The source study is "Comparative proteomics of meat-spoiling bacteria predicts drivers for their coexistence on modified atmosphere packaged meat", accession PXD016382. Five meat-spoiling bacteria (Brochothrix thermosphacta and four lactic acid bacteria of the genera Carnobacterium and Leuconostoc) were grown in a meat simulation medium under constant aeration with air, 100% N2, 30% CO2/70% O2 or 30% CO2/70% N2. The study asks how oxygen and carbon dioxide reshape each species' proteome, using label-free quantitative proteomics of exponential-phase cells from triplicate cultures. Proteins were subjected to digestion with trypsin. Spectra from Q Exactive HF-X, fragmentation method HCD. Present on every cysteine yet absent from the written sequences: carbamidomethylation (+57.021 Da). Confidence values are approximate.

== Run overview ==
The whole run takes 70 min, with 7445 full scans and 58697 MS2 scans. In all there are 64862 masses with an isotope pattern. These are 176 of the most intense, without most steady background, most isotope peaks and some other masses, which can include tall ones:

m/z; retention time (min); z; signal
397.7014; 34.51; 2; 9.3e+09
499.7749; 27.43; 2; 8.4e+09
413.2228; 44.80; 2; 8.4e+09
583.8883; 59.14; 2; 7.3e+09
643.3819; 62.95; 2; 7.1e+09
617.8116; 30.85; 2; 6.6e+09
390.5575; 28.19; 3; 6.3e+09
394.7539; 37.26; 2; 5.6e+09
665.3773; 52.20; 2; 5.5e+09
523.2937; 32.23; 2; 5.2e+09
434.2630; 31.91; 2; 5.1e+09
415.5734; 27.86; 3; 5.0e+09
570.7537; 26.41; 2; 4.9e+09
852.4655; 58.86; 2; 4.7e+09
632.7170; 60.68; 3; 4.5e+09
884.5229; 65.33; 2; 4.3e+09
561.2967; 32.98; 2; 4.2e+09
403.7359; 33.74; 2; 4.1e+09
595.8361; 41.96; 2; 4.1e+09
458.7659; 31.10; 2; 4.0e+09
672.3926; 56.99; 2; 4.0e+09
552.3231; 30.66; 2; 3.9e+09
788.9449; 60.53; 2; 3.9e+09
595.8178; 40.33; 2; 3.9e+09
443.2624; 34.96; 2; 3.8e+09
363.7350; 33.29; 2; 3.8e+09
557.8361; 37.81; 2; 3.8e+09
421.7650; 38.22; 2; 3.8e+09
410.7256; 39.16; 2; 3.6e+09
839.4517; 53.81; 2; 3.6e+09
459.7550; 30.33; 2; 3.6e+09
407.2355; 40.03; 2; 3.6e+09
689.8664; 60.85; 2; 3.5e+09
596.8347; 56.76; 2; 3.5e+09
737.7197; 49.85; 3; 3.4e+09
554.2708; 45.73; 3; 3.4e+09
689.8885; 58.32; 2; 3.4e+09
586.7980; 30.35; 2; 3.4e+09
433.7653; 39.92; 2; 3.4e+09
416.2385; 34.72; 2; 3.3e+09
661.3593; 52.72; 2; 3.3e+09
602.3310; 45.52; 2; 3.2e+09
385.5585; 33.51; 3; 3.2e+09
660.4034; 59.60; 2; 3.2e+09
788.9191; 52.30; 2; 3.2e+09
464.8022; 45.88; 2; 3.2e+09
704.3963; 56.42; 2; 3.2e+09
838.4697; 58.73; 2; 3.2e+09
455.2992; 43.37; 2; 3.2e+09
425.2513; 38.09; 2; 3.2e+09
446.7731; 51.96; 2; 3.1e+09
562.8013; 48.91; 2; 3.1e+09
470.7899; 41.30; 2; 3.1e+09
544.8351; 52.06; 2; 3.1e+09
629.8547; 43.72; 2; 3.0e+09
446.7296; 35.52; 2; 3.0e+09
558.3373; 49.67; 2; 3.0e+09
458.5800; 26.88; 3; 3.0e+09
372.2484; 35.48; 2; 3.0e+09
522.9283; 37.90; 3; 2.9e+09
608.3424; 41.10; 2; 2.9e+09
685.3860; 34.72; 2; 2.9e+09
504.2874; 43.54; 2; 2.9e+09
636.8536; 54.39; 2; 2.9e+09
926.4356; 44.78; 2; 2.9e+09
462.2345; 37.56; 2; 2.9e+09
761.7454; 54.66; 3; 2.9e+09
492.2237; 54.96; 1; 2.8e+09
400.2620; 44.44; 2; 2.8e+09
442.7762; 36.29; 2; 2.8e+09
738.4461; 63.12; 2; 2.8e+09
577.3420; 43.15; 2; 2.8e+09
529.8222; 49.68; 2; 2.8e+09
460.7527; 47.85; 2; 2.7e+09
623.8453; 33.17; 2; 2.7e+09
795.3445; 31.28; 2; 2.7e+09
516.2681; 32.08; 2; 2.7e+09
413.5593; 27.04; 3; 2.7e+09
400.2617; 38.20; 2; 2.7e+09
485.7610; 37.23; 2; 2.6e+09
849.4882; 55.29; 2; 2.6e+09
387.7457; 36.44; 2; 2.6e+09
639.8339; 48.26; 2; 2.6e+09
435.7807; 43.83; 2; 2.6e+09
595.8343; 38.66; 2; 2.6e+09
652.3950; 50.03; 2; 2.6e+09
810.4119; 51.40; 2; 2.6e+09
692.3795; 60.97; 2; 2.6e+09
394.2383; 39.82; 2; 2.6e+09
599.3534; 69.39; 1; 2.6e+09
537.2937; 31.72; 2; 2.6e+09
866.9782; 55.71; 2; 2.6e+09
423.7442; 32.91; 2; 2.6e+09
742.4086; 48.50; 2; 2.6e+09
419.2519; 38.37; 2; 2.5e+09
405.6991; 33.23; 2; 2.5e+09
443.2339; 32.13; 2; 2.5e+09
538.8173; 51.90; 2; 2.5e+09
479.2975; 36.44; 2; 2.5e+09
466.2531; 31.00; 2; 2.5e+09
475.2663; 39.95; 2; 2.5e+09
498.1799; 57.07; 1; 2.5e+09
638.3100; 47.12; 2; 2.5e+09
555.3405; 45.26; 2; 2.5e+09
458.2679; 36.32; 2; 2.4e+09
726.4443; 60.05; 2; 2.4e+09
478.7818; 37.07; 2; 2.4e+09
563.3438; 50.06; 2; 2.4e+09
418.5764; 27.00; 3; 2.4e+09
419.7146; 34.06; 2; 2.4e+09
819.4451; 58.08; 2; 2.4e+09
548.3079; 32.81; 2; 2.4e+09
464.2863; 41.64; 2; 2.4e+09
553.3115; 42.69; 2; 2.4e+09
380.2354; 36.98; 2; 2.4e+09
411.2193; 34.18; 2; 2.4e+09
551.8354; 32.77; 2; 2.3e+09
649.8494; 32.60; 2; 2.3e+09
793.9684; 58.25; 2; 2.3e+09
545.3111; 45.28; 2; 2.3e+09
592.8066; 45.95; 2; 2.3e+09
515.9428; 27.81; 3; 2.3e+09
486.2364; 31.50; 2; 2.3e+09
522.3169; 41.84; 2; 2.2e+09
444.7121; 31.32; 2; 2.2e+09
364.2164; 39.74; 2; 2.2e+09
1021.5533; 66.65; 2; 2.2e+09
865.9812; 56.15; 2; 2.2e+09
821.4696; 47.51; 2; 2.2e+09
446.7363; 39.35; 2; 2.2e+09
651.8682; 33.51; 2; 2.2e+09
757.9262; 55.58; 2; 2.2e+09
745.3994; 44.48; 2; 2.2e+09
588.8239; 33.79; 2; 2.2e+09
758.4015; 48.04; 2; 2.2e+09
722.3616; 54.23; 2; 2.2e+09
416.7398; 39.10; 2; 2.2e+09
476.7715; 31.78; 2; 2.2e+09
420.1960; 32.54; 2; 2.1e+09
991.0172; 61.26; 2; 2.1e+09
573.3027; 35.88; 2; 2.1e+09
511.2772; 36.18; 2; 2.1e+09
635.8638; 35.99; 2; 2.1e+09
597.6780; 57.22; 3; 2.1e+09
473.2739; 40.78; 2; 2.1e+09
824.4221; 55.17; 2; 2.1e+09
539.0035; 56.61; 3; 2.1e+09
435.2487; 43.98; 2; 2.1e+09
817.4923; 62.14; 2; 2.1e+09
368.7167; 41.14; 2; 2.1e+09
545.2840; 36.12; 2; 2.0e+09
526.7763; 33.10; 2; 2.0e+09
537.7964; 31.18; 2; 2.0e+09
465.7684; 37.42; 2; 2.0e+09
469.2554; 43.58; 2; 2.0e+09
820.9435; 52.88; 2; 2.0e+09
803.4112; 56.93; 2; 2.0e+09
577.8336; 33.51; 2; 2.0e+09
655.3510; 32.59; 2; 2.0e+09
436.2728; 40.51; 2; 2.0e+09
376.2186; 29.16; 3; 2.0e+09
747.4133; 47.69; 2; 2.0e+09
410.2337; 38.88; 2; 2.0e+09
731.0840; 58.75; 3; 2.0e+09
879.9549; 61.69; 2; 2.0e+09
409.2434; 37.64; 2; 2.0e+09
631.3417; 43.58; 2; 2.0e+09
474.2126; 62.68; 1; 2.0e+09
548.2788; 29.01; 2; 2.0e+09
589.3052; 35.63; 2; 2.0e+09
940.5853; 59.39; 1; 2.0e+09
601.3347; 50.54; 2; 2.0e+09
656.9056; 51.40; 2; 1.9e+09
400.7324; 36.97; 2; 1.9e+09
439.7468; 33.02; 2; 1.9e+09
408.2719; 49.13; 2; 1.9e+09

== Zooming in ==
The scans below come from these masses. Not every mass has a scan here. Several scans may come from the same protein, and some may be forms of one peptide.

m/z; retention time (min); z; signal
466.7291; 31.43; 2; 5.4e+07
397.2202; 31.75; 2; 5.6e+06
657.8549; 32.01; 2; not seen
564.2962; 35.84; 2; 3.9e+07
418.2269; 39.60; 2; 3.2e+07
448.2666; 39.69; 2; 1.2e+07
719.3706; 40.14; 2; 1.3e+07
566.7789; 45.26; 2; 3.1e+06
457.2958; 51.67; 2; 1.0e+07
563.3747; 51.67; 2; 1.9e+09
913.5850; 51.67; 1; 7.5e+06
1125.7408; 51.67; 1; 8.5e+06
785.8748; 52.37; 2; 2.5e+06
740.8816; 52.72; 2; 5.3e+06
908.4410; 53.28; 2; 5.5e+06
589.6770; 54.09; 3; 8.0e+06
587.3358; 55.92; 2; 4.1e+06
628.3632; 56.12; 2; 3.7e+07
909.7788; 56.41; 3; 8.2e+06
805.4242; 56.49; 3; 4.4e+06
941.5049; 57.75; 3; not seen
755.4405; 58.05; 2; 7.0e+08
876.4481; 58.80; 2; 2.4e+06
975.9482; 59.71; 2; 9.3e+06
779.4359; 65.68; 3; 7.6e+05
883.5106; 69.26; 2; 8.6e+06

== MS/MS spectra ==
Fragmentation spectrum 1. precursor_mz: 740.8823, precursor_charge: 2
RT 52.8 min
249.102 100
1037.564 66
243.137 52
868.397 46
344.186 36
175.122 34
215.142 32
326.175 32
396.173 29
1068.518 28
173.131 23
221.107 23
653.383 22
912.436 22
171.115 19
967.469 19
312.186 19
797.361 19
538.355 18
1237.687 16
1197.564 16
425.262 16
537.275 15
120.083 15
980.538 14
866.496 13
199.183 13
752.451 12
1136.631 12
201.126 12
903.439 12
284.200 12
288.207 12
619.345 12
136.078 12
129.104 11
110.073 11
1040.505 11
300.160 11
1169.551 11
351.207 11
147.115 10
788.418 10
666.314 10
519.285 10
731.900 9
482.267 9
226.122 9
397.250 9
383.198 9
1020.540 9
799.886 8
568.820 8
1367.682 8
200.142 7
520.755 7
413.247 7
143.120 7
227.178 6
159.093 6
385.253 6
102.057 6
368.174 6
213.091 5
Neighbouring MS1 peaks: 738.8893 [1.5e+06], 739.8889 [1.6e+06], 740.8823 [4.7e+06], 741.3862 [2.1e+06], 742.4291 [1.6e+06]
Fragment matches: 147.12 -> y1; 351.21 -> y3; 537.28 -> y5; 666.31 -> y6; 797.36 -> y7; 868.40 -> y8; 967.47 -> y9; 1068.52 -> y10; 1197.56 -> y11; 1367.68 -> y13; 171.12 -> b2; 284.20 -> b3; 413.25 -> b4; 129.10 -> y1-H2O; 143.12 -> a2; 385.25 -> a4; 300.16 -> int GLE; 326.18 -> int LET-H2O; 344.19 -> int LET; 102.06 -> imm. E; 120.08 -> imm. F
Hits:
  IGLETVAMEGEGFK (99%)
Protein: PTS glucose transporter subunit IIA (ypqE, A0A1D2KY84)

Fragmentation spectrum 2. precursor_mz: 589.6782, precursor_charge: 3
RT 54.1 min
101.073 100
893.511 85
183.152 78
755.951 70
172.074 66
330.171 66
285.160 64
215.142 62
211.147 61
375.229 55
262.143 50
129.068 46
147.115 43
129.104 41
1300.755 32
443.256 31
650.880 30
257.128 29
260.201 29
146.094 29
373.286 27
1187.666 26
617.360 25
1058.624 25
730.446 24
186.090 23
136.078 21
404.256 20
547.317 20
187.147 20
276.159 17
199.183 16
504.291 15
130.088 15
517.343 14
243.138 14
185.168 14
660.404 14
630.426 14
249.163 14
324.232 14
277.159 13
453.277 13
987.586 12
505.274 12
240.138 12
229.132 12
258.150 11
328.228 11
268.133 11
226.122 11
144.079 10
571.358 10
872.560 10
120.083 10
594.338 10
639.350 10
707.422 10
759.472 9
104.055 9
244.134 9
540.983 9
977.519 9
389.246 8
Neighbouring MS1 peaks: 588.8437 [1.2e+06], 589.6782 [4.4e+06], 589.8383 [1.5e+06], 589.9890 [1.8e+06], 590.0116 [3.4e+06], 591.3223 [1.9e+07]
Fragment matches: 147.12 -> y1; 276.16 -> y2; 404.26 -> y3; 517.34 -> y4; 630.43 -> y5; 759.47 -> y6; 872.56 -> y7; 987.59 -> y8; 1058.62 -> y9; 1187.67 -> y10; 594.34 -> y10++; 1300.76 -> y11; 650.88 -> y11++; 707.42 -> y12++; 755.95 -> y13++; 129.07 -> b2; 257.13 -> b3; 129.10 -> y1-H2O; 130.09 -> y1-NH3; 258.15 -> y2-H2O; 101.07 -> a2; 229.13 -> a3; 324.23 -> int PII; 453.28 -> int PIIE
Hits:
  AGQPIIEADLELIKEK (99%)
Protein: PTS glucose transporter subunit IIA (ypqE, A0A1D2KY84)

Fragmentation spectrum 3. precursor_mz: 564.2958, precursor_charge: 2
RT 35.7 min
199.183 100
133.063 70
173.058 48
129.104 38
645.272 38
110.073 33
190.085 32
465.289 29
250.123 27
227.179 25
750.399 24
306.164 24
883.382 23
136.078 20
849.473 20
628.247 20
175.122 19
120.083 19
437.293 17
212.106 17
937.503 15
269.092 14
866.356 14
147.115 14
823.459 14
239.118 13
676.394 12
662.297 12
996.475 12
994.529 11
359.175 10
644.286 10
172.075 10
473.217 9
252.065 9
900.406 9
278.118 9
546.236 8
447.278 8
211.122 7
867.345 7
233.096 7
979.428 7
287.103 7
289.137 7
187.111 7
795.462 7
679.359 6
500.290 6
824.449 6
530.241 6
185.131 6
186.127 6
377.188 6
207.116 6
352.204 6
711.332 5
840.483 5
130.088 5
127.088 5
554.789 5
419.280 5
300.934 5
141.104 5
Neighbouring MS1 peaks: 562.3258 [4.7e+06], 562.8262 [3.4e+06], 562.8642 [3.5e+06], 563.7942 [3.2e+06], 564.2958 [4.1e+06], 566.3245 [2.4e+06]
Fragment matches: 175.12 -> y1; 679.36 -> y5; 750.40 -> y6; 849.47 -> y7; 278.12 -> b2; 377.19 -> b3; 359.18 -> b3-H2O; 250.12 -> a2; 554.79 -> precursor-H2O++; 136.08 -> imm. Y
Hits:
  NYVANNIYR selected as M+1 (60%)
  something else (40%)
Protein: Putative regulator of WalRK (walI, A0A1D2K426), if the peptide is right

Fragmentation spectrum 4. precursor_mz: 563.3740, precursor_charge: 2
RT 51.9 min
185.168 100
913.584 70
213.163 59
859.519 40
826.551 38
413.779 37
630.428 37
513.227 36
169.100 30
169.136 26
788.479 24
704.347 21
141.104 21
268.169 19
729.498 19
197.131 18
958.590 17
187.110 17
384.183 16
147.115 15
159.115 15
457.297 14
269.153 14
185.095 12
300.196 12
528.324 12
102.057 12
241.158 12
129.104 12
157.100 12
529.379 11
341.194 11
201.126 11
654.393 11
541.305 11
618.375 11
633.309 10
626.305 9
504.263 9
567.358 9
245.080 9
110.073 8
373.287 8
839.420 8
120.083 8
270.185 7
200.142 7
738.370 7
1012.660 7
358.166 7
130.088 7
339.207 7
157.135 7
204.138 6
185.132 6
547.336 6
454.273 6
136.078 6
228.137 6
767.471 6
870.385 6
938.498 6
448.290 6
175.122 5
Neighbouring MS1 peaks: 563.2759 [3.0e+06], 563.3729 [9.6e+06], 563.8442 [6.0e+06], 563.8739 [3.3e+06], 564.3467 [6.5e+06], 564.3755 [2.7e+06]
Fragment matches: 147.12 -> y1; 373.29 -> y3; 529.38 -> y5; 630.43 -> y6; 729.50 -> y7; 826.55 -> y8; 413.78 -> y8++; 913.58 -> y9; 457.30 -> y9++; 1012.66 -> y10; 213.16 -> b2; 300.20 -> b3; 654.39 -> b7; 129.10 -> y1-H2O; 130.09 -> y1-NH3; 448.29 -> y9-H2O++; 185.17 -> a2; 157.10 -> int GV; 159.12 -> int VS-CO; 169.10 -> int VS-H2O; 169.14 -> int PV-CO; 185.10 -> int SP; 187.11 -> int VS; 197.13 -> int PV; 201.13 -> int VT; 270.19 -> int GVL; 454.27 -> int PVTGV; 567.36 -> int PVTGVL
Hits:
  IVSPVTGVLIK (99%)
Protein: PTS glucose transporter subunit IIA (ypqE, A0A1D2KY84)

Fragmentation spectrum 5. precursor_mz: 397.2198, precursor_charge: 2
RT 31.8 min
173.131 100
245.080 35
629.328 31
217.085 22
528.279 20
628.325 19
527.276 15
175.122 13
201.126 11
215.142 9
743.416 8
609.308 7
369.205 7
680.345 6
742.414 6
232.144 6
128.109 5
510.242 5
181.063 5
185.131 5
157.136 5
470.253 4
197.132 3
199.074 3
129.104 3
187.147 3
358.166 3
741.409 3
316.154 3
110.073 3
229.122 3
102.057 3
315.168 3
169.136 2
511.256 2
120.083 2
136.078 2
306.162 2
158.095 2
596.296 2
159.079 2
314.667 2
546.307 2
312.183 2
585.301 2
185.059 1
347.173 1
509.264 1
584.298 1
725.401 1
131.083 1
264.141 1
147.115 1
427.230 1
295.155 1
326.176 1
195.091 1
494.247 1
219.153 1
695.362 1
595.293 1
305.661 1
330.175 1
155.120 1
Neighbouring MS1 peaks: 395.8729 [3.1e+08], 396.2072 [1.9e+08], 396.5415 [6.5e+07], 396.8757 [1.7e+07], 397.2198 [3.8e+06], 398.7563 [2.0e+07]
Fragment matches: 175.12 -> y1; 232.14 -> y2; 680.35 -> y6; 201.13 -> b2; 316.15 -> b3; 158.10 -> y1-NH3; 173.13 -> a2; 120.08 -> imm. F
Hits:
  LSDVFGR (90%)
Protein: MFS transporter (KII88_05190, A0AB35FZF9, Leuconostoc gelidum)
Likely co-fragmented peptide: SLDEITGTGHR, 3+, precursor 395.87. Ions: 312.18 -> y2; 369.21 -> y3; 470.25 -> y4; 527.28 -> y5; 628.33 -> y6; 741.41 -> y7

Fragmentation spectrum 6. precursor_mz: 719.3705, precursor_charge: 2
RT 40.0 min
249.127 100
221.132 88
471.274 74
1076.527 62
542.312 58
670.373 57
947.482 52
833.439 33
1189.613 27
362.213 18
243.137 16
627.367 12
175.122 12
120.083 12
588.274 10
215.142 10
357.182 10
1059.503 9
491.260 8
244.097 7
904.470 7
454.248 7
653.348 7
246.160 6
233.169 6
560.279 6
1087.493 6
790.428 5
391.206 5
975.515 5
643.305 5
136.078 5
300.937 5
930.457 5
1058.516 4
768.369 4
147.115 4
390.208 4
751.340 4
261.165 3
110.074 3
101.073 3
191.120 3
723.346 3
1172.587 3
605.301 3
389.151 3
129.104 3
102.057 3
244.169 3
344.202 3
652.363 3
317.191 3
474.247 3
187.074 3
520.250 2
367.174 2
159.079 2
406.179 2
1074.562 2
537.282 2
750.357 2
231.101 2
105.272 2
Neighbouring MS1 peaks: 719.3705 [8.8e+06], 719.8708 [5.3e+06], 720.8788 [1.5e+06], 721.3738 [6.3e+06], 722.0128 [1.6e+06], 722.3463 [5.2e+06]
Fragment matches: 175.12 -> y1; 246.16 -> y2; 471.27 -> y4; 542.31 -> y5; 670.37 -> y6; 833.44 -> y7; 947.48 -> y8; 474.25 -> y8++; 1076.53 -> y9; 1189.61 -> y10; 249.13 -> b2; 362.21 -> b3; 491.26 -> b4; 605.30 -> b5; 768.37 -> b6; 454.25 -> y4-NH3; 653.35 -> y6-NH3; 930.46 -> y8-NH3; 1058.52 -> y9-H2O; 1059.50 -> y9-NH3; 1172.59 -> y10-NH3; 344.20 -> b3-H2O; 588.27 -> b5-NH3; 750.36 -> b6-H2O; 751.34 -> b6-NH3; 221.13 -> a2; 215.14 -> int IE-CO; 233.17 -> int FI-CO; 243.14 -> int IE; 244.10 -> int EN; 261.17 -> int FI; 357.18 -> int IEN; 390.21 -> int FIE; 406.18 -> int NYQ; 520.25 -> int IENY; 101.07 -> imm. Q; 102.06 -> imm. E; 120.08 -> imm. F; 136.08 -> imm. Y
Hits:
  TFIENYQAPQAR (99%)
Protein: Cytokinin riboside 5'-monophosphate phosphoribohydrolase (CNY62_05865, A0A1D2KTI9)

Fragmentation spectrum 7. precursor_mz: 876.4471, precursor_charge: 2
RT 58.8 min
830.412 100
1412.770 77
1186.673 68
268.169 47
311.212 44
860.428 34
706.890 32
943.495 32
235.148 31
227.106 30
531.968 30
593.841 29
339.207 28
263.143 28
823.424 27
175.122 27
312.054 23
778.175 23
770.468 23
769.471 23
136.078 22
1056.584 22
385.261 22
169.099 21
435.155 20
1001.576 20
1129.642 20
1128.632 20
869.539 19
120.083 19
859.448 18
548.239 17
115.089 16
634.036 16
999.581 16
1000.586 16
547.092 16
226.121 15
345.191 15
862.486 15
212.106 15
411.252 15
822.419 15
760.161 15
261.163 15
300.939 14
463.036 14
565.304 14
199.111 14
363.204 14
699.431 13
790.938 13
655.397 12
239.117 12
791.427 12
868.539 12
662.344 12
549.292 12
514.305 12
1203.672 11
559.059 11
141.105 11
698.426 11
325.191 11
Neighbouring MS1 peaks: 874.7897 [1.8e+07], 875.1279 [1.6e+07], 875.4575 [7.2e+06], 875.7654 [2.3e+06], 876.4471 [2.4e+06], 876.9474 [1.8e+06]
Fragment matches: 830.41 -> y8; 943.50 -> y9; 1056.58 -> y10; 1203.67 -> y11; 435.16 -> b4; 548.24 -> b5; 120.08 -> imm. F
Hits:
  FDGDLFLLPAAQNSDK selected as M+1 (80%)
  something else (20%)
Protein: Septum site-determining protein MinD (minD, A0A1D2KDS7), if the peptide is right

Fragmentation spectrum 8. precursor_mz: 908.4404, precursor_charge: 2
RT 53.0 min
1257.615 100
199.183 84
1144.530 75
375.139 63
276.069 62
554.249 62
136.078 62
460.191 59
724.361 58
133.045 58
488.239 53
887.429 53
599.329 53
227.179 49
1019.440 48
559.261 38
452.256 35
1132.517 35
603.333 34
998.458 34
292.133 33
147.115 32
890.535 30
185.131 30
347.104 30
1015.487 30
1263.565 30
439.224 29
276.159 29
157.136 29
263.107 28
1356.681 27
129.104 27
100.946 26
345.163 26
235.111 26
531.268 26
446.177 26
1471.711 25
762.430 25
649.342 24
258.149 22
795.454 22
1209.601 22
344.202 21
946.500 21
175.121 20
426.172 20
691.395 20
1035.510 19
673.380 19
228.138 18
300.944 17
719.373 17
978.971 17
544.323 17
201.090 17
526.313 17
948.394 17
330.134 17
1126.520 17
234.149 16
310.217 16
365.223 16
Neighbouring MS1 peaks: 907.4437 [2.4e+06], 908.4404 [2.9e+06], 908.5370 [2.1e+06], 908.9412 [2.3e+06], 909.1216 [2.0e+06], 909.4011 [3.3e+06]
Fragment matches: 147.12 -> y1; 276.16 -> y2; 439.22 -> y3; 554.25 -> y4; 724.36 -> y6; 887.43 -> y7; 1015.49 -> y8; 1144.53 -> y9; 1257.62 -> y10; 1356.68 -> y11; 1471.71 -> y12; 185.13 -> b2; 345.16 -> b3; 460.19 -> b4; 559.26 -> b5; 129.10 -> y1-H2O; 258.15 -> y2-H2O; 998.46 -> y8-NH3; 1126.52 -> y9-H2O; 1132.52 -> b10-NH3; 157.14 -> a2; 531.27 -> a5; 276.07 -> int CD; 292.13 -> int QY; 347.10 -> int ACD; 375.14 -> int CDV; 446.18 -> int ACDV; 133.05 -> imm. C(cam); 136.08 -> imm. Y
Hits:
  LACDVLEQYGIDYEK (99%)
Protein: N5-carboxyaminoimidazole ribonucleotide mutase (purE, A0A1D2M095)
Likely co-fragmented peptide: DFYQMIACYHPDEK, 2+, precursor 908.90. Ions: 263.11 -> b2; 426.17 -> b3; 488.24 -> y4; 948.39 -> y7; 1019.44 -> y8; 1263.57 -> y10

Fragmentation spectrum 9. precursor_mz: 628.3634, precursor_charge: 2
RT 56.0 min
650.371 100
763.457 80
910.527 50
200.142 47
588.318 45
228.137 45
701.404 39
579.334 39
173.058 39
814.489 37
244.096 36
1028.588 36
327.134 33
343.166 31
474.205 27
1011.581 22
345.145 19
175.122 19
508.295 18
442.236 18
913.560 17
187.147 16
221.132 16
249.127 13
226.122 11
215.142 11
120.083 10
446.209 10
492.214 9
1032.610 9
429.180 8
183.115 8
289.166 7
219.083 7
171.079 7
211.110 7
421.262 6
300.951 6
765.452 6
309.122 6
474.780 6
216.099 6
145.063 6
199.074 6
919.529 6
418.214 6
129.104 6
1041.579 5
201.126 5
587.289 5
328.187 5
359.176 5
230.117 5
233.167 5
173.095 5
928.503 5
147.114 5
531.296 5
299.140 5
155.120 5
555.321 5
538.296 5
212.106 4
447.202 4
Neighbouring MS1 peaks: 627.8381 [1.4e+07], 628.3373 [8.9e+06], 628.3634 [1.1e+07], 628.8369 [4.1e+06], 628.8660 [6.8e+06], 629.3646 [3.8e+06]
Fragment matches: 175.12 -> y1; 289.17 -> y2; 418.21 -> y3; 531.30 -> y4; 588.32 -> y5; 701.40 -> y6; 814.49 -> y7; 913.56 -> y8; 1028.59 -> y9; 228.14 -> b2; 343.17 -> b3; 442.24 -> b4; 555.32 -> b5; 211.11 -> b2-NH3; 538.30 -> b5-NH3; 200.14 -> a2
Hits:
  NLDVILGLENR (99%)
Protein: Septum site-determining protein MinD (minD, A0A1D2KDS7)

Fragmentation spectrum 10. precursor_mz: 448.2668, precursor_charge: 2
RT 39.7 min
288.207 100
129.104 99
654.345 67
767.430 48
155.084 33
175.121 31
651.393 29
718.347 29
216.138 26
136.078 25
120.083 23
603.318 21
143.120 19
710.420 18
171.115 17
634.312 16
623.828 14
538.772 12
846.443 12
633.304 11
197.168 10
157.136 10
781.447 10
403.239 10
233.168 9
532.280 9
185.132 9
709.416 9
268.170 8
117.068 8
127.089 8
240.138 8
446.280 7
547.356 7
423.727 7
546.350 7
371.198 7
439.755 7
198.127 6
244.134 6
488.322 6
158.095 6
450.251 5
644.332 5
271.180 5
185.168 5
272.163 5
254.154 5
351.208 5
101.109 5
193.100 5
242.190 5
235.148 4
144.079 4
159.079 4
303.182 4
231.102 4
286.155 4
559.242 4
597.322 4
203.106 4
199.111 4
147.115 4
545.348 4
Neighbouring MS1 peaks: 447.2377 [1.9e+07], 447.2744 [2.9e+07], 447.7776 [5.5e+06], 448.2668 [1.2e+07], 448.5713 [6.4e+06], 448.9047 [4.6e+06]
Fragment matches: 175.12 -> y1; 303.18 -> y2; 450.25 -> y3; 597.32 -> y4; 654.35 -> y5; 767.43 -> y6; 242.19 -> b2; 446.28 -> b4; 158.10 -> y1-NH3; 286.16 -> y2-NH3; 101.11 -> a1; 439.76 -> precursor-NH3++; 120.08 -> imm. F
Hits:
  KLGFFQR (99%)
Protein: Septum site-determining protein MinD (minD, A0A1D2KDS7)

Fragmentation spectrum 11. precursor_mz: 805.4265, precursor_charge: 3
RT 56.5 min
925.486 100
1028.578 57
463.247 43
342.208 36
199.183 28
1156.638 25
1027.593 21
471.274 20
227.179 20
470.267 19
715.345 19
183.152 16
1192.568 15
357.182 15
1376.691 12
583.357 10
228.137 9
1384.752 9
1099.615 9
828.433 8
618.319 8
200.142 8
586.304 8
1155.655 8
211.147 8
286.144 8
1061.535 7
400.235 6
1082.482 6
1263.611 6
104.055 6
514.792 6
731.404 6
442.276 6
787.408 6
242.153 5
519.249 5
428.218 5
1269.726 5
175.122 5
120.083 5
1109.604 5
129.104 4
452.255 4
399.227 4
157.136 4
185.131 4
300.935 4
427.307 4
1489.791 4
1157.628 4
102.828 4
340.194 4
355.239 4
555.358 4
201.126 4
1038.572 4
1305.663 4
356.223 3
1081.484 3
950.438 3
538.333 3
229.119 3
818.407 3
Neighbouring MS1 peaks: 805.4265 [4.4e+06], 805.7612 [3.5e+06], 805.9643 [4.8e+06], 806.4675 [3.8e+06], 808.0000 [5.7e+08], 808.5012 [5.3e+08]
Fragment matches: 175.12 -> y1; 400.24 -> y3; 471.27 -> y4; 586.30 -> y5; 715.35 -> y6; 828.43 -> y7; 925.49 -> y8; 463.25 -> y8++; 1038.57 -> y9; 1109.60 -> y10; 227.18 -> b2; 356.22 -> b3; 818.41 -> b7; 1061.54 -> b9; 1192.57 -> b10; 1305.66 -> b11; 1376.69 -> b12; 1489.79 -> b13; 199.18 -> a2; 157.14 -> int IA-CO; 183.15 -> int IP-CO; 185.13 -> int IA; 211.15 -> int IP; 340.19 -> int PIE; 104.06 -> imm. M; 120.08 -> imm. F
Hits:
  LIEAFEDKDMIAIPIEDAPQR (99%)
Protein: LysR family transcriptional regulator (CNY62_04970, A0A1D2LNS2)
Likely co-fragmented peptide: LLDLGAPSIIVQNEK, 2+, precursor 805.47. Ions: 342.21 -> b3; 583.36 -> b6; 1027.59 -> y9; 1155.66 -> y11

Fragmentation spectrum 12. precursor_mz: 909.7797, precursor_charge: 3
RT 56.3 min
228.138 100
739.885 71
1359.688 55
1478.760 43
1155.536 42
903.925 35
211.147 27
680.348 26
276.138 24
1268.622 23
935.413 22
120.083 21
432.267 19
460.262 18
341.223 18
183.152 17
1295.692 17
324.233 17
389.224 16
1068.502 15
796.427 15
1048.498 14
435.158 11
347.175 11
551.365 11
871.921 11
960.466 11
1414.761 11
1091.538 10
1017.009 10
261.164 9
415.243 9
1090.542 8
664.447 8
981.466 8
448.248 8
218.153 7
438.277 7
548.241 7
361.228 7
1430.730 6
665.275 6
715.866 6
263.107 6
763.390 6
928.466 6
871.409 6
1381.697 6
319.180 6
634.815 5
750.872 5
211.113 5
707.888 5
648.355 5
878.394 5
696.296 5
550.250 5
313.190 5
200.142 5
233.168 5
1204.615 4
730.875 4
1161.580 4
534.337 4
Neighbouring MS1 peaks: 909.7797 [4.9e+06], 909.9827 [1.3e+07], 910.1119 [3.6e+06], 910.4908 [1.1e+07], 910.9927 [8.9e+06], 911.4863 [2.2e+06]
Fragment matches: 696.30 -> y6; 903.93 -> y17++; 960.47 -> y18++; 1017.01 -> y19++; 1090.54 -> y20++; 263.11 -> b2; 435.16 -> b4; 548.24 -> b5; 871.92 -> y17-CH4SO++; 928.47 -> y18-CH4SO++; 120.08 -> imm. F
Hits:
  FDGDLFLLPAAQNSDKDAITGDEM[Oxidation]K (90%)
Protein: Septum site-determining protein MinD (minD, A0A1D2KDS7)

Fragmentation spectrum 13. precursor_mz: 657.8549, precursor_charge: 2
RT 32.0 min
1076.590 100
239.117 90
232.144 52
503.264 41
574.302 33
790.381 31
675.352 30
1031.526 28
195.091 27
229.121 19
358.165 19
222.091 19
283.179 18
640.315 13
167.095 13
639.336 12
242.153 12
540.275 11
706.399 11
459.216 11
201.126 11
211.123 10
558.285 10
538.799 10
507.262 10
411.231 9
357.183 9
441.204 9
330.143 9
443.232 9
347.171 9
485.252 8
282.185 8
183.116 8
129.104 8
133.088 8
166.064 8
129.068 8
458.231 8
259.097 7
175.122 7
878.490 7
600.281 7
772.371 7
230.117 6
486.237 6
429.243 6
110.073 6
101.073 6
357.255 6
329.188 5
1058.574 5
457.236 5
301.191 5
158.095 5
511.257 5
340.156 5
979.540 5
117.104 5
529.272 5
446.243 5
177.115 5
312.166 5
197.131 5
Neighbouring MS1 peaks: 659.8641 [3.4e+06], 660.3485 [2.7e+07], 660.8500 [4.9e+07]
Fragment matches: 175.12 -> y1; 706.40 -> y6; 878.49 -> y8; 979.54 -> y9; 1076.59 -> y10; 538.80 -> y10++; 239.12 -> b2; 158.10 -> y1-NH3; 1058.57 -> y10-H2O; 211.12 -> a2; 110.07 -> imm. H
Hits:
  THPTTAPYLSAR (90%)
Protein: Putative regulator of WalRK (walI, A0A1D2K426)

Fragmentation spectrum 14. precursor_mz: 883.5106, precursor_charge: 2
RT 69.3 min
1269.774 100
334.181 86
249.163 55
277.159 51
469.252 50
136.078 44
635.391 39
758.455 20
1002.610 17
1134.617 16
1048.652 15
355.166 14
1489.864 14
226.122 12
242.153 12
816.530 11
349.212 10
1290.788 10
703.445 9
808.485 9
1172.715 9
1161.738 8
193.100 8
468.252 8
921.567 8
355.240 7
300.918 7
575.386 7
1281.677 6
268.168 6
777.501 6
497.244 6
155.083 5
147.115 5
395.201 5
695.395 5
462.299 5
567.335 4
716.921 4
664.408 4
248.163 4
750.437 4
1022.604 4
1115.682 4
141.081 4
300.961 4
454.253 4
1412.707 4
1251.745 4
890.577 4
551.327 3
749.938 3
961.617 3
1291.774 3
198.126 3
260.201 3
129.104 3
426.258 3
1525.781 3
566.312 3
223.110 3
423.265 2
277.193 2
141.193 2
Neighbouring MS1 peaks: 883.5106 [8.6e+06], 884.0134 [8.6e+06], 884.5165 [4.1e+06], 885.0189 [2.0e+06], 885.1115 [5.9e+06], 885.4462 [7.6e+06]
Fragment matches: 147.12 -> y1; 248.16 -> y2; 349.21 -> y3; 462.30 -> y4; 575.39 -> y5; 703.45 -> y6; 816.53 -> y7; 1002.61 -> y8; 1172.72 -> y10; 1269.77 -> y11; 635.39 -> y11++; 716.92 -> y12++; 1489.86 -> y13; 277.16 -> b2; 334.18 -> b3; 497.24 -> b4; 129.10 -> y1-H2O; 249.16 -> a2; 469.25 -> a4; 155.08 -> int PG; 242.15 -> int LQ; 268.17 -> int PGL; 355.24 -> int LQL; 454.25 -> int PGLW; 567.34 -> int PGLWL; 695.40 -> int PGLWLQ; 136.08 -> imm. Y
Hits:
  YLGYPGLWLQLLTTK (99%)
Protein: DUF1385 domain-containing protein (BTBSAS_100038, A0A2X0RZM5)

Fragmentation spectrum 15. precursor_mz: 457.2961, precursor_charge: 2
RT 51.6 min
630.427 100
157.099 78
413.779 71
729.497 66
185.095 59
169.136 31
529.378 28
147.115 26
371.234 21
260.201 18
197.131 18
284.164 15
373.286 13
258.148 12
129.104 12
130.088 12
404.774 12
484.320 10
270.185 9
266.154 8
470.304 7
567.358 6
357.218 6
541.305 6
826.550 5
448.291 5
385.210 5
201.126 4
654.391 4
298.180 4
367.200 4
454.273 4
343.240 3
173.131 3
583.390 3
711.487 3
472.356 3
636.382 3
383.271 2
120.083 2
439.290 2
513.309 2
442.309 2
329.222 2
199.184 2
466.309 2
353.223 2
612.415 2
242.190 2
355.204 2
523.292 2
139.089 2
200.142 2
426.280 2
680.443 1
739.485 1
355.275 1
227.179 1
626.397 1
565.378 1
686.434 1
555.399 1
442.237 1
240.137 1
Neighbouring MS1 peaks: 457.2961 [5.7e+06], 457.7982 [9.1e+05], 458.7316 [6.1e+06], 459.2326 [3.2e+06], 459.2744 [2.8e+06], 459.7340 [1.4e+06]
Relative to scan 4, this peptide measures about 212.16 Da lighter. The two peak together, so the shorter may have broken off the longer in the ion source. Recurring here: scan 4's y1, y3, y5, y6, y7, y8 and y8++. Moved by the same mass: that scan's b7 to 442.24 (b5 here).
Fragment matches: 147.12 -> y1; 260.20 -> y2; 373.29 -> y3; 472.36 -> y4; 529.38 -> y5; 630.43 -> y6; 729.50 -> y7; 826.55 -> y8; 413.78 -> y8++; 185.10 -> b2; 284.16 -> b3; 385.21 -> b4; 442.24 -> b5; 541.31 -> b6; 654.39 -> b7; 129.10 -> y1-H2O; 130.09 -> y1-NH3; 242.19 -> y2-H2O; 355.28 -> y3-H2O; 612.42 -> y6-H2O; 711.49 -> y7-H2O; 404.77 -> y8-H2O++; 266.15 -> b3-H2O; 367.20 -> b4-H2O; 523.29 -> b6-H2O; 636.38 -> b7-H2O; 157.10 -> a2; 357.22 -> a4; 513.31 -> a6; 626.40 -> a7; 448.29 -> precursor-H2O++; 169.14 -> int PV-CO; 173.13 -> int VT-CO; 197.13 -> int PV; 199.18 -> int LI-CO; 201.13 -> int VT; 227.18 -> int LI; 240.14 -> int VTG-H2O; 258.15 -> int VTG; 270.19 -> int GVL; 298.18 -> int PVT; 355.20 -> int PVTG; 371.23 -> int TGVL; 383.27 -> int GVLI; 454.27 -> int PVTGV; 567.36 -> int PVTGVL
Hits:
  SPVTGVLIK (99%)
Protein: PTS glucose transporter subunit IIA (ypqE, A0A1D2KY84)

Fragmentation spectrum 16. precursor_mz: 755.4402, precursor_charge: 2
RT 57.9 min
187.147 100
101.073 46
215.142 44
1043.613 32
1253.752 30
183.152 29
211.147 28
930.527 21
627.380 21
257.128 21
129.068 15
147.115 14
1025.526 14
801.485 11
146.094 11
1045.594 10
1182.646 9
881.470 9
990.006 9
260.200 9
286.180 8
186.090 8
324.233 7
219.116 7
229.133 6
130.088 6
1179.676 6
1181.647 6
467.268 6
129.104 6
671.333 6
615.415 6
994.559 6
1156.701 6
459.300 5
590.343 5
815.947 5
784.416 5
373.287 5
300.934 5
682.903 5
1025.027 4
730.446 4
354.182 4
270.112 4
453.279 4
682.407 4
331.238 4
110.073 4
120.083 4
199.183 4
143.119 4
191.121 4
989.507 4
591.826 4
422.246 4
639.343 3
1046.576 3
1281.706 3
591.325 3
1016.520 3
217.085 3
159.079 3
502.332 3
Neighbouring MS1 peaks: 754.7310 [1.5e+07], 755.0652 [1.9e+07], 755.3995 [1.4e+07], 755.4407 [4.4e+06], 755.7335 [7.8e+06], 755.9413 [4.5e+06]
Relative to scan 2, the neutral mass is about 257.15 Da lighter. Recurring here: that scan's b2, b3 and y1. Moved by the same mass: scan 2's y4 to 260.20 (y2 here), y5 to 373.29 (y3 here), y6 to 502.33 (y4 here), y7 to 615.42 (y5 here), y8 to 730.45 (y6 here).
Fragment matches: 147.12 -> y1; 260.20 -> y2; 373.29 -> y3; 502.33 -> y4; 615.42 -> y5; 730.45 -> y6; 801.49 -> y7; 930.53 -> y8; 1043.61 -> y9; 1156.70 -> y10; 1253.75 -> y11; 627.38 -> y11++; 129.07 -> b2; 257.13 -> b3; 354.18 -> b4; 467.27 -> b5; 129.10 -> y1-H2O; 130.09 -> y1-NH3; 682.41 -> y12-H2O++; 682.90 -> y12-NH3++; 101.07 -> a2; 229.13 -> a3; 324.23 -> int PII; 453.28 -> int PIIE; 639.34 -> int PIIEAD
Hits:
  AGQPIIEADLELIK (99%)
Protein: PTS glucose transporter subunit IIA (ypqE, A0A1D2KY84)

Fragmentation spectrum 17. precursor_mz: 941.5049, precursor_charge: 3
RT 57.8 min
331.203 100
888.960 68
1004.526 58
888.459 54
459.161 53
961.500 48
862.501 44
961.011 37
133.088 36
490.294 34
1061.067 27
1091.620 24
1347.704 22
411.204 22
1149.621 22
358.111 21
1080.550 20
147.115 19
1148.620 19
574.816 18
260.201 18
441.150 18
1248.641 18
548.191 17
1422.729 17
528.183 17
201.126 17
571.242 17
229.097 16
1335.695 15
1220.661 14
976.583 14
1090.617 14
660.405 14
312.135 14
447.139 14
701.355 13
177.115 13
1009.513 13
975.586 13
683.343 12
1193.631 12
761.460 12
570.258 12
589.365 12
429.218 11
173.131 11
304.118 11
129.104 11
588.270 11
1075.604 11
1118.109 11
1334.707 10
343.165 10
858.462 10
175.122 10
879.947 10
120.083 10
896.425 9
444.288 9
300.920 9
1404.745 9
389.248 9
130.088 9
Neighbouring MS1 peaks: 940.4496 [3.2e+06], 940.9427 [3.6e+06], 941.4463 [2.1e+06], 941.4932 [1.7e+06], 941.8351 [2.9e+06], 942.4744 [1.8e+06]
Fragment matches: 147.12 -> y1; 331.20 -> y3; 444.29 -> y4; 1075.60 -> y9; 961.01 -> y17++; 1004.53 -> y18++; 1061.07 -> y19++; 201.13 -> b2; 588.27 -> b6; 701.36 -> b7; 129.10 -> y1-H2O; 130.09 -> y1-NH3; 570.26 -> b6-H2O; 571.24 -> b6-NH3; 683.34 -> b7-H2O; 173.13 -> a2; 343.17 -> int NDL; 120.08 -> imm. F
Hits:
  LSGTNDLISPSQGFESLFQNNKIPSK selected as M+1 (90%)
Protein: Putative regulator of WalRK (walI, A0A1D2K426)

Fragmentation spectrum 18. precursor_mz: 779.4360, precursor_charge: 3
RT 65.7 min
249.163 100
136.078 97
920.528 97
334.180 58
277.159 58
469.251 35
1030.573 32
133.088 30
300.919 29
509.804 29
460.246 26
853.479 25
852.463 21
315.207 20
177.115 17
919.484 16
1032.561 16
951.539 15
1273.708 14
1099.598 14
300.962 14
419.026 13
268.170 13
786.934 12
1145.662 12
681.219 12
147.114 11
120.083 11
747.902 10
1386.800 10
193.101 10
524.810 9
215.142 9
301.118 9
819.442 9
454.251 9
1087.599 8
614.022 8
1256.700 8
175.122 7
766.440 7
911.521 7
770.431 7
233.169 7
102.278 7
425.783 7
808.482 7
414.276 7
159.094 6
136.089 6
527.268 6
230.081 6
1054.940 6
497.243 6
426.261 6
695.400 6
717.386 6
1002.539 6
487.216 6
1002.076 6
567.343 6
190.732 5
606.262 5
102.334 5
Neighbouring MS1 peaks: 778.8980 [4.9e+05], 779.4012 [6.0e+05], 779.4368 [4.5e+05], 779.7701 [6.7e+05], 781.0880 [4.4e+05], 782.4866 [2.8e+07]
Relative to scan 14, this peptide measures about 570.28 Da heavier. Shared peaks include scan 14's b2, b3, b4 and y1. Shifted by that mass: that scan's y3 to 919.48 (y8 here), y4 to 1032.56 (y9 here), y5 to 1145.66 (y10 here), y6 to 1273.71 (y11 here), y7 to 1386.80 (y12 here).
Fragment matches: 147.11 -> y1; 460.25 -> y4; 717.39 -> y6; 919.48 -> y8; 1032.56 -> y9; 1145.66 -> y10; 1273.71 -> y11; 1386.80 -> y12; 786.93 -> y13++; 920.53 -> y16++; 1002.08 -> y17++; 1030.57 -> y18++; 277.16 -> b2; 334.18 -> b3; 497.24 -> b4; 1256.70 -> y11-NH3; 911.52 -> y16-H2O++; 249.16 -> a2; 469.25 -> a4; 215.14 -> int LT; 268.17 -> int PGL; 454.25 -> int PGLW; 695.40 -> int PGLWLQ; 136.08 -> imm. Y; 159.09 -> imm. W
Hits:
  YLGYPGLWLQLLTTKEPTDK (99%)
Protein: DUF1385 domain-containing protein (BTBSAS_100038, A0A2X0RZM5)

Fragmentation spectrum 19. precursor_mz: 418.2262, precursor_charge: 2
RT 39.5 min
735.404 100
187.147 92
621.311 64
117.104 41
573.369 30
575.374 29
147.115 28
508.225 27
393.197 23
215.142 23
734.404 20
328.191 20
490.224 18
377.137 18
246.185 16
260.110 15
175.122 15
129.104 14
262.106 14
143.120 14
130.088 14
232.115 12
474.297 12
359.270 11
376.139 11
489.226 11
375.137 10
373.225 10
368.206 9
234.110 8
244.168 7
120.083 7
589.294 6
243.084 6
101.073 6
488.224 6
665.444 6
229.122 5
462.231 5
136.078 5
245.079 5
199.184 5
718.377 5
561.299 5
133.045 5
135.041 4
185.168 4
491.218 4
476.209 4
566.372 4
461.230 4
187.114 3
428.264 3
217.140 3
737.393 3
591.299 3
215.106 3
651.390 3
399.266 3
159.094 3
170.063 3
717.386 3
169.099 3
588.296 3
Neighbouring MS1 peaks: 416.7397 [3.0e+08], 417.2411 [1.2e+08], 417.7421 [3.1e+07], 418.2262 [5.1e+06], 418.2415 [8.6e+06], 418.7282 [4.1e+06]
Fragment matches: 175.12 -> y1; 393.20 -> y3; 508.23 -> y4; 621.31 -> y5; 734.40 -> y6; 215.14 -> b2; 187.15 -> a2
Hits:
  TLIDSMR (70%)
  something else (30%)
Protein: Septum site-determining protein MinD (minD, A0A1D2KDS7), if the peptide is right

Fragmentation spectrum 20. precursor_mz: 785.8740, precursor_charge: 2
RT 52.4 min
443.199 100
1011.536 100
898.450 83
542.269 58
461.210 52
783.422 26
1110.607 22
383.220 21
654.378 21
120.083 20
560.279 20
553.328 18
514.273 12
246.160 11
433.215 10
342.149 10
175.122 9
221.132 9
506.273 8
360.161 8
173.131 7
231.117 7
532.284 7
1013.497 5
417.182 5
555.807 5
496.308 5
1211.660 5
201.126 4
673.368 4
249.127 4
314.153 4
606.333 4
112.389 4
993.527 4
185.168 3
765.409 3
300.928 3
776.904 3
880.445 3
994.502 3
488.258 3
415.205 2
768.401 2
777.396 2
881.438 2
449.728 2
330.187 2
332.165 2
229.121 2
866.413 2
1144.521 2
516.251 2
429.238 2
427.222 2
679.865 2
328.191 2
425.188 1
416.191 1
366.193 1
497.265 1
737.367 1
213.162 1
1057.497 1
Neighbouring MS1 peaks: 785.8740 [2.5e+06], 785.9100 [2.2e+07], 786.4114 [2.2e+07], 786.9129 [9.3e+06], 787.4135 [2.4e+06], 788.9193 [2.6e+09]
Fragment matches: 175.12 -> y1; 246.16 -> y2; 737.37 -> y6; 866.41 -> y7; 1144.52 -> y9; 427.22 -> b4; 120.08 -> imm. F
Hits:
  TPDLMFEYAEQAR (90%)
Protein: N5-carboxyaminoimidazole ribonucleotide mutase (purE, A0A1D2M095)

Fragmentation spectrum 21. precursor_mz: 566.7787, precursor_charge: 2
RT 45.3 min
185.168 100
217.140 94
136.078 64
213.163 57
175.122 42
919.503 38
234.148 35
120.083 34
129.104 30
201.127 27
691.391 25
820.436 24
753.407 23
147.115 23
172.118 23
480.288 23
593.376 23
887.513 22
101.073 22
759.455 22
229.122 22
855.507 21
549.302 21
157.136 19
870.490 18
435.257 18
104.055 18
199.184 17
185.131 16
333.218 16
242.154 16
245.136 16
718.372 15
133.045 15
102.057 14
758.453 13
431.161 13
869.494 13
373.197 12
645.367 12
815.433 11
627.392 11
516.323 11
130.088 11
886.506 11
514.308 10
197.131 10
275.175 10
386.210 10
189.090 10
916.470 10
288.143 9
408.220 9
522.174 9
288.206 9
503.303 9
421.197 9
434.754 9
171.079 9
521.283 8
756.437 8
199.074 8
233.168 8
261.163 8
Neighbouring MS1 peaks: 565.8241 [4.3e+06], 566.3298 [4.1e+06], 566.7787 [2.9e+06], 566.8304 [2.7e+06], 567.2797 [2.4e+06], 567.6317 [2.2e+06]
Fragment matches: 147.12 -> y1; 234.15 -> y2; 333.22 -> y3; 480.29 -> y4; 593.38 -> y5; 753.41 -> y6; 916.47 -> y7; 129.10 -> y1-H2O; 130.09 -> y1-NH3; 199.07 -> b2-H2O; 522.17 -> b4-H2O; 102.06 -> a1; 189.09 -> a2; 421.20 -> int CLF; 120.08 -> imm. F; 133.05 -> imm. C(cam); 136.08 -> imm. Y
Hits:
  ESYCLFVSK (99%)
Protein: LysR family transcriptional regulator (CNY62_04970, A0A1D2LNS2)
Likely co-fragmented peptide: MIQLELQQK, 2+, precursor 565.82. Ions: 245.14 -> b2; 275.18 -> y2; 373.20 -> b3; 516.32 -> y4; 645.37 -> y5; 758.45 -> y6; 886.51 -> y7

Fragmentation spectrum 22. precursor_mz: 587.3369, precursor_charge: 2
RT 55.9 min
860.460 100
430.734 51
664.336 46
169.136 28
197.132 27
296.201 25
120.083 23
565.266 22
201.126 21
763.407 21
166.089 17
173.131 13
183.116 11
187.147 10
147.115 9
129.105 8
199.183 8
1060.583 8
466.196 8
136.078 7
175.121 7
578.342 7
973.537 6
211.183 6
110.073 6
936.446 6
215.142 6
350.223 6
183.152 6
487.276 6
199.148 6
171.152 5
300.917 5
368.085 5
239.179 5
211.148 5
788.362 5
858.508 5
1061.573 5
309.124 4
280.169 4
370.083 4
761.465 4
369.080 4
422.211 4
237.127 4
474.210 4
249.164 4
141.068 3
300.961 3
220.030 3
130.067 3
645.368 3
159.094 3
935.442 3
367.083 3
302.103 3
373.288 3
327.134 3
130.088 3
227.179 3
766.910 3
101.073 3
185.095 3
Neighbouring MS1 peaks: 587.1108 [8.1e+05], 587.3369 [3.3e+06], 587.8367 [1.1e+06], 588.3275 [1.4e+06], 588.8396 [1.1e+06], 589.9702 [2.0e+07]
Fragment matches: 175.12 -> y1; 466.20 -> y3; 565.27 -> y4; 664.34 -> y5; 763.41 -> y6; 860.46 -> y7; 430.73 -> y7++; 973.54 -> y8; 487.28 -> y8++; 1060.58 -> y9; 201.13 -> b2; 183.12 -> b2-H2O; 296.20 -> b3-H2O; 173.13 -> a2; 169.14 -> int PV-CO; 171.15 -> int VV-CO; 183.15 -> int LP-CO; 197.13 -> int PV; 199.15 -> int VV; 211.15 -> int LP
Hits:
  ISLPVVVCMR (99%)
Protein: Energy-coupling factor transporter transmembrane protein EcfT (BTBSAS_90048, A0A1D2LPL0)

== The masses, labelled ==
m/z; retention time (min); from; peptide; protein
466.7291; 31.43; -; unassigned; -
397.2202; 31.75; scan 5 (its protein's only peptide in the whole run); LSDVFGR; MFS transporter (A0AB35FZF9) (rests on one peptide)
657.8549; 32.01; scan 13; THPTTAPYLSAR; walI
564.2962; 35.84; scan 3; NYVANNIYR selected as M+1 (uncertain); walI, if the peptide is right
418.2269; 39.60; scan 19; TLIDSMR (uncertain); minD, if the peptide is right
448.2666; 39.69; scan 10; KLGFFQR; minD
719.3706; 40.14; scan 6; TFIENYQAPQAR; Cytokinin riboside 5'-monophosphate phosphoribohydrolase (A0A1D2KTI9)
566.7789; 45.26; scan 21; ESYCLFVSK; LysR family transcriptional regulator (A0A1D2LNS2)
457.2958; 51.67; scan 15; SPVTGVLIK; ypqE
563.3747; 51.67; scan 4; IVSPVTGVLIK; ypqE
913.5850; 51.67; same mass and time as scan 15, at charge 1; SPVTGVLIK; ypqE
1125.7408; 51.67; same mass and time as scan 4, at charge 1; IVSPVTGVLIK; ypqE
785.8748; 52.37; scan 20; TPDLMFEYAEQAR; purE
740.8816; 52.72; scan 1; IGLETVAMEGEGFK; ypqE
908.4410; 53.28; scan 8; LACDVLEQYGIDYEK; purE
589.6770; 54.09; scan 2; AGQPIIEADLELIKEK; ypqE
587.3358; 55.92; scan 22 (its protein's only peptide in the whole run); ISLPVVVCMR; Energy-coupling factor transporter transmembrane protein EcfT (A0A1D2LPL0) (rests on one peptide)
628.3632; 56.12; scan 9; NLDVILGLENR; minD
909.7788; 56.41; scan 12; FDGDLFLLPAAQNSDKDAITGDEM[Oxidation]K; minD
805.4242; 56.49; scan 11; LIEAFEDKDMIAIPIEDAPQR; LysR family transcriptional regulator (A0A1D2LNS2)
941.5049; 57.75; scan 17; LSGTNDLISPSQGFESLFQNNKIPSK selected as M+1; walI
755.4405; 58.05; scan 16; AGQPIIEADLELIK; ypqE
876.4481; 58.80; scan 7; FDGDLFLLPAAQNSDK selected as M+1 (uncertain); minD, if the peptide is right
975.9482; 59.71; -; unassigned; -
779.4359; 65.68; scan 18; YLGYPGLWLQLLTTKEPTDK; DUF1385 domain-containing protein (A0A2X0RZM5)
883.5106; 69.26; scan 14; YLGYPGLWLQLLTTK; DUF1385 domain-containing protein (A0A2X0RZM5)

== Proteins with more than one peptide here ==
- Scans 1, 2, 4, 15 and 16: 5 peptides of PTS glucose transporter subunit IIA (ypqE, A0A1D2KY84). These scans cover residues 17-27, 87-100 and 111-126 of its 167 residues.
- Scans 8 and 20: 2 peptides of N5-carboxyaminoimidazole ribonucleotide mutase (purE, A0A1D2M095). These scans cover residues 20-34 and 42-54 of its 162 residues.
- Scans 9, 10 and 12: 3 peptides of Septum site-determining protein MinD (minD, A0A1D2KDS7). These scans cover residues 45-55, 80-104 and 252-258 of its 264 residues. Scans 7 and 19 may belong here too.
- Scans 11 and 21: 2 peptides of LysR family transcriptional regulator (CNY62_04970, A0A1D2LNS2). These scans cover residues 161-169 and 242-262 of its 292 residues.
- Scans 13 and 17: 2 peptides of Putative regulator of WalRK (walI, A0A1D2K426). These scans cover residues 60-71 and 183-208 of its 271 residues. Scan 3 may belong here too.
- Scans 14 and 18: 2 peptides of DUF1385 domain-containing protein (BTBSAS_100038, A0A2X0RZM5). These scans cover residues 264-283 of its 325 residues.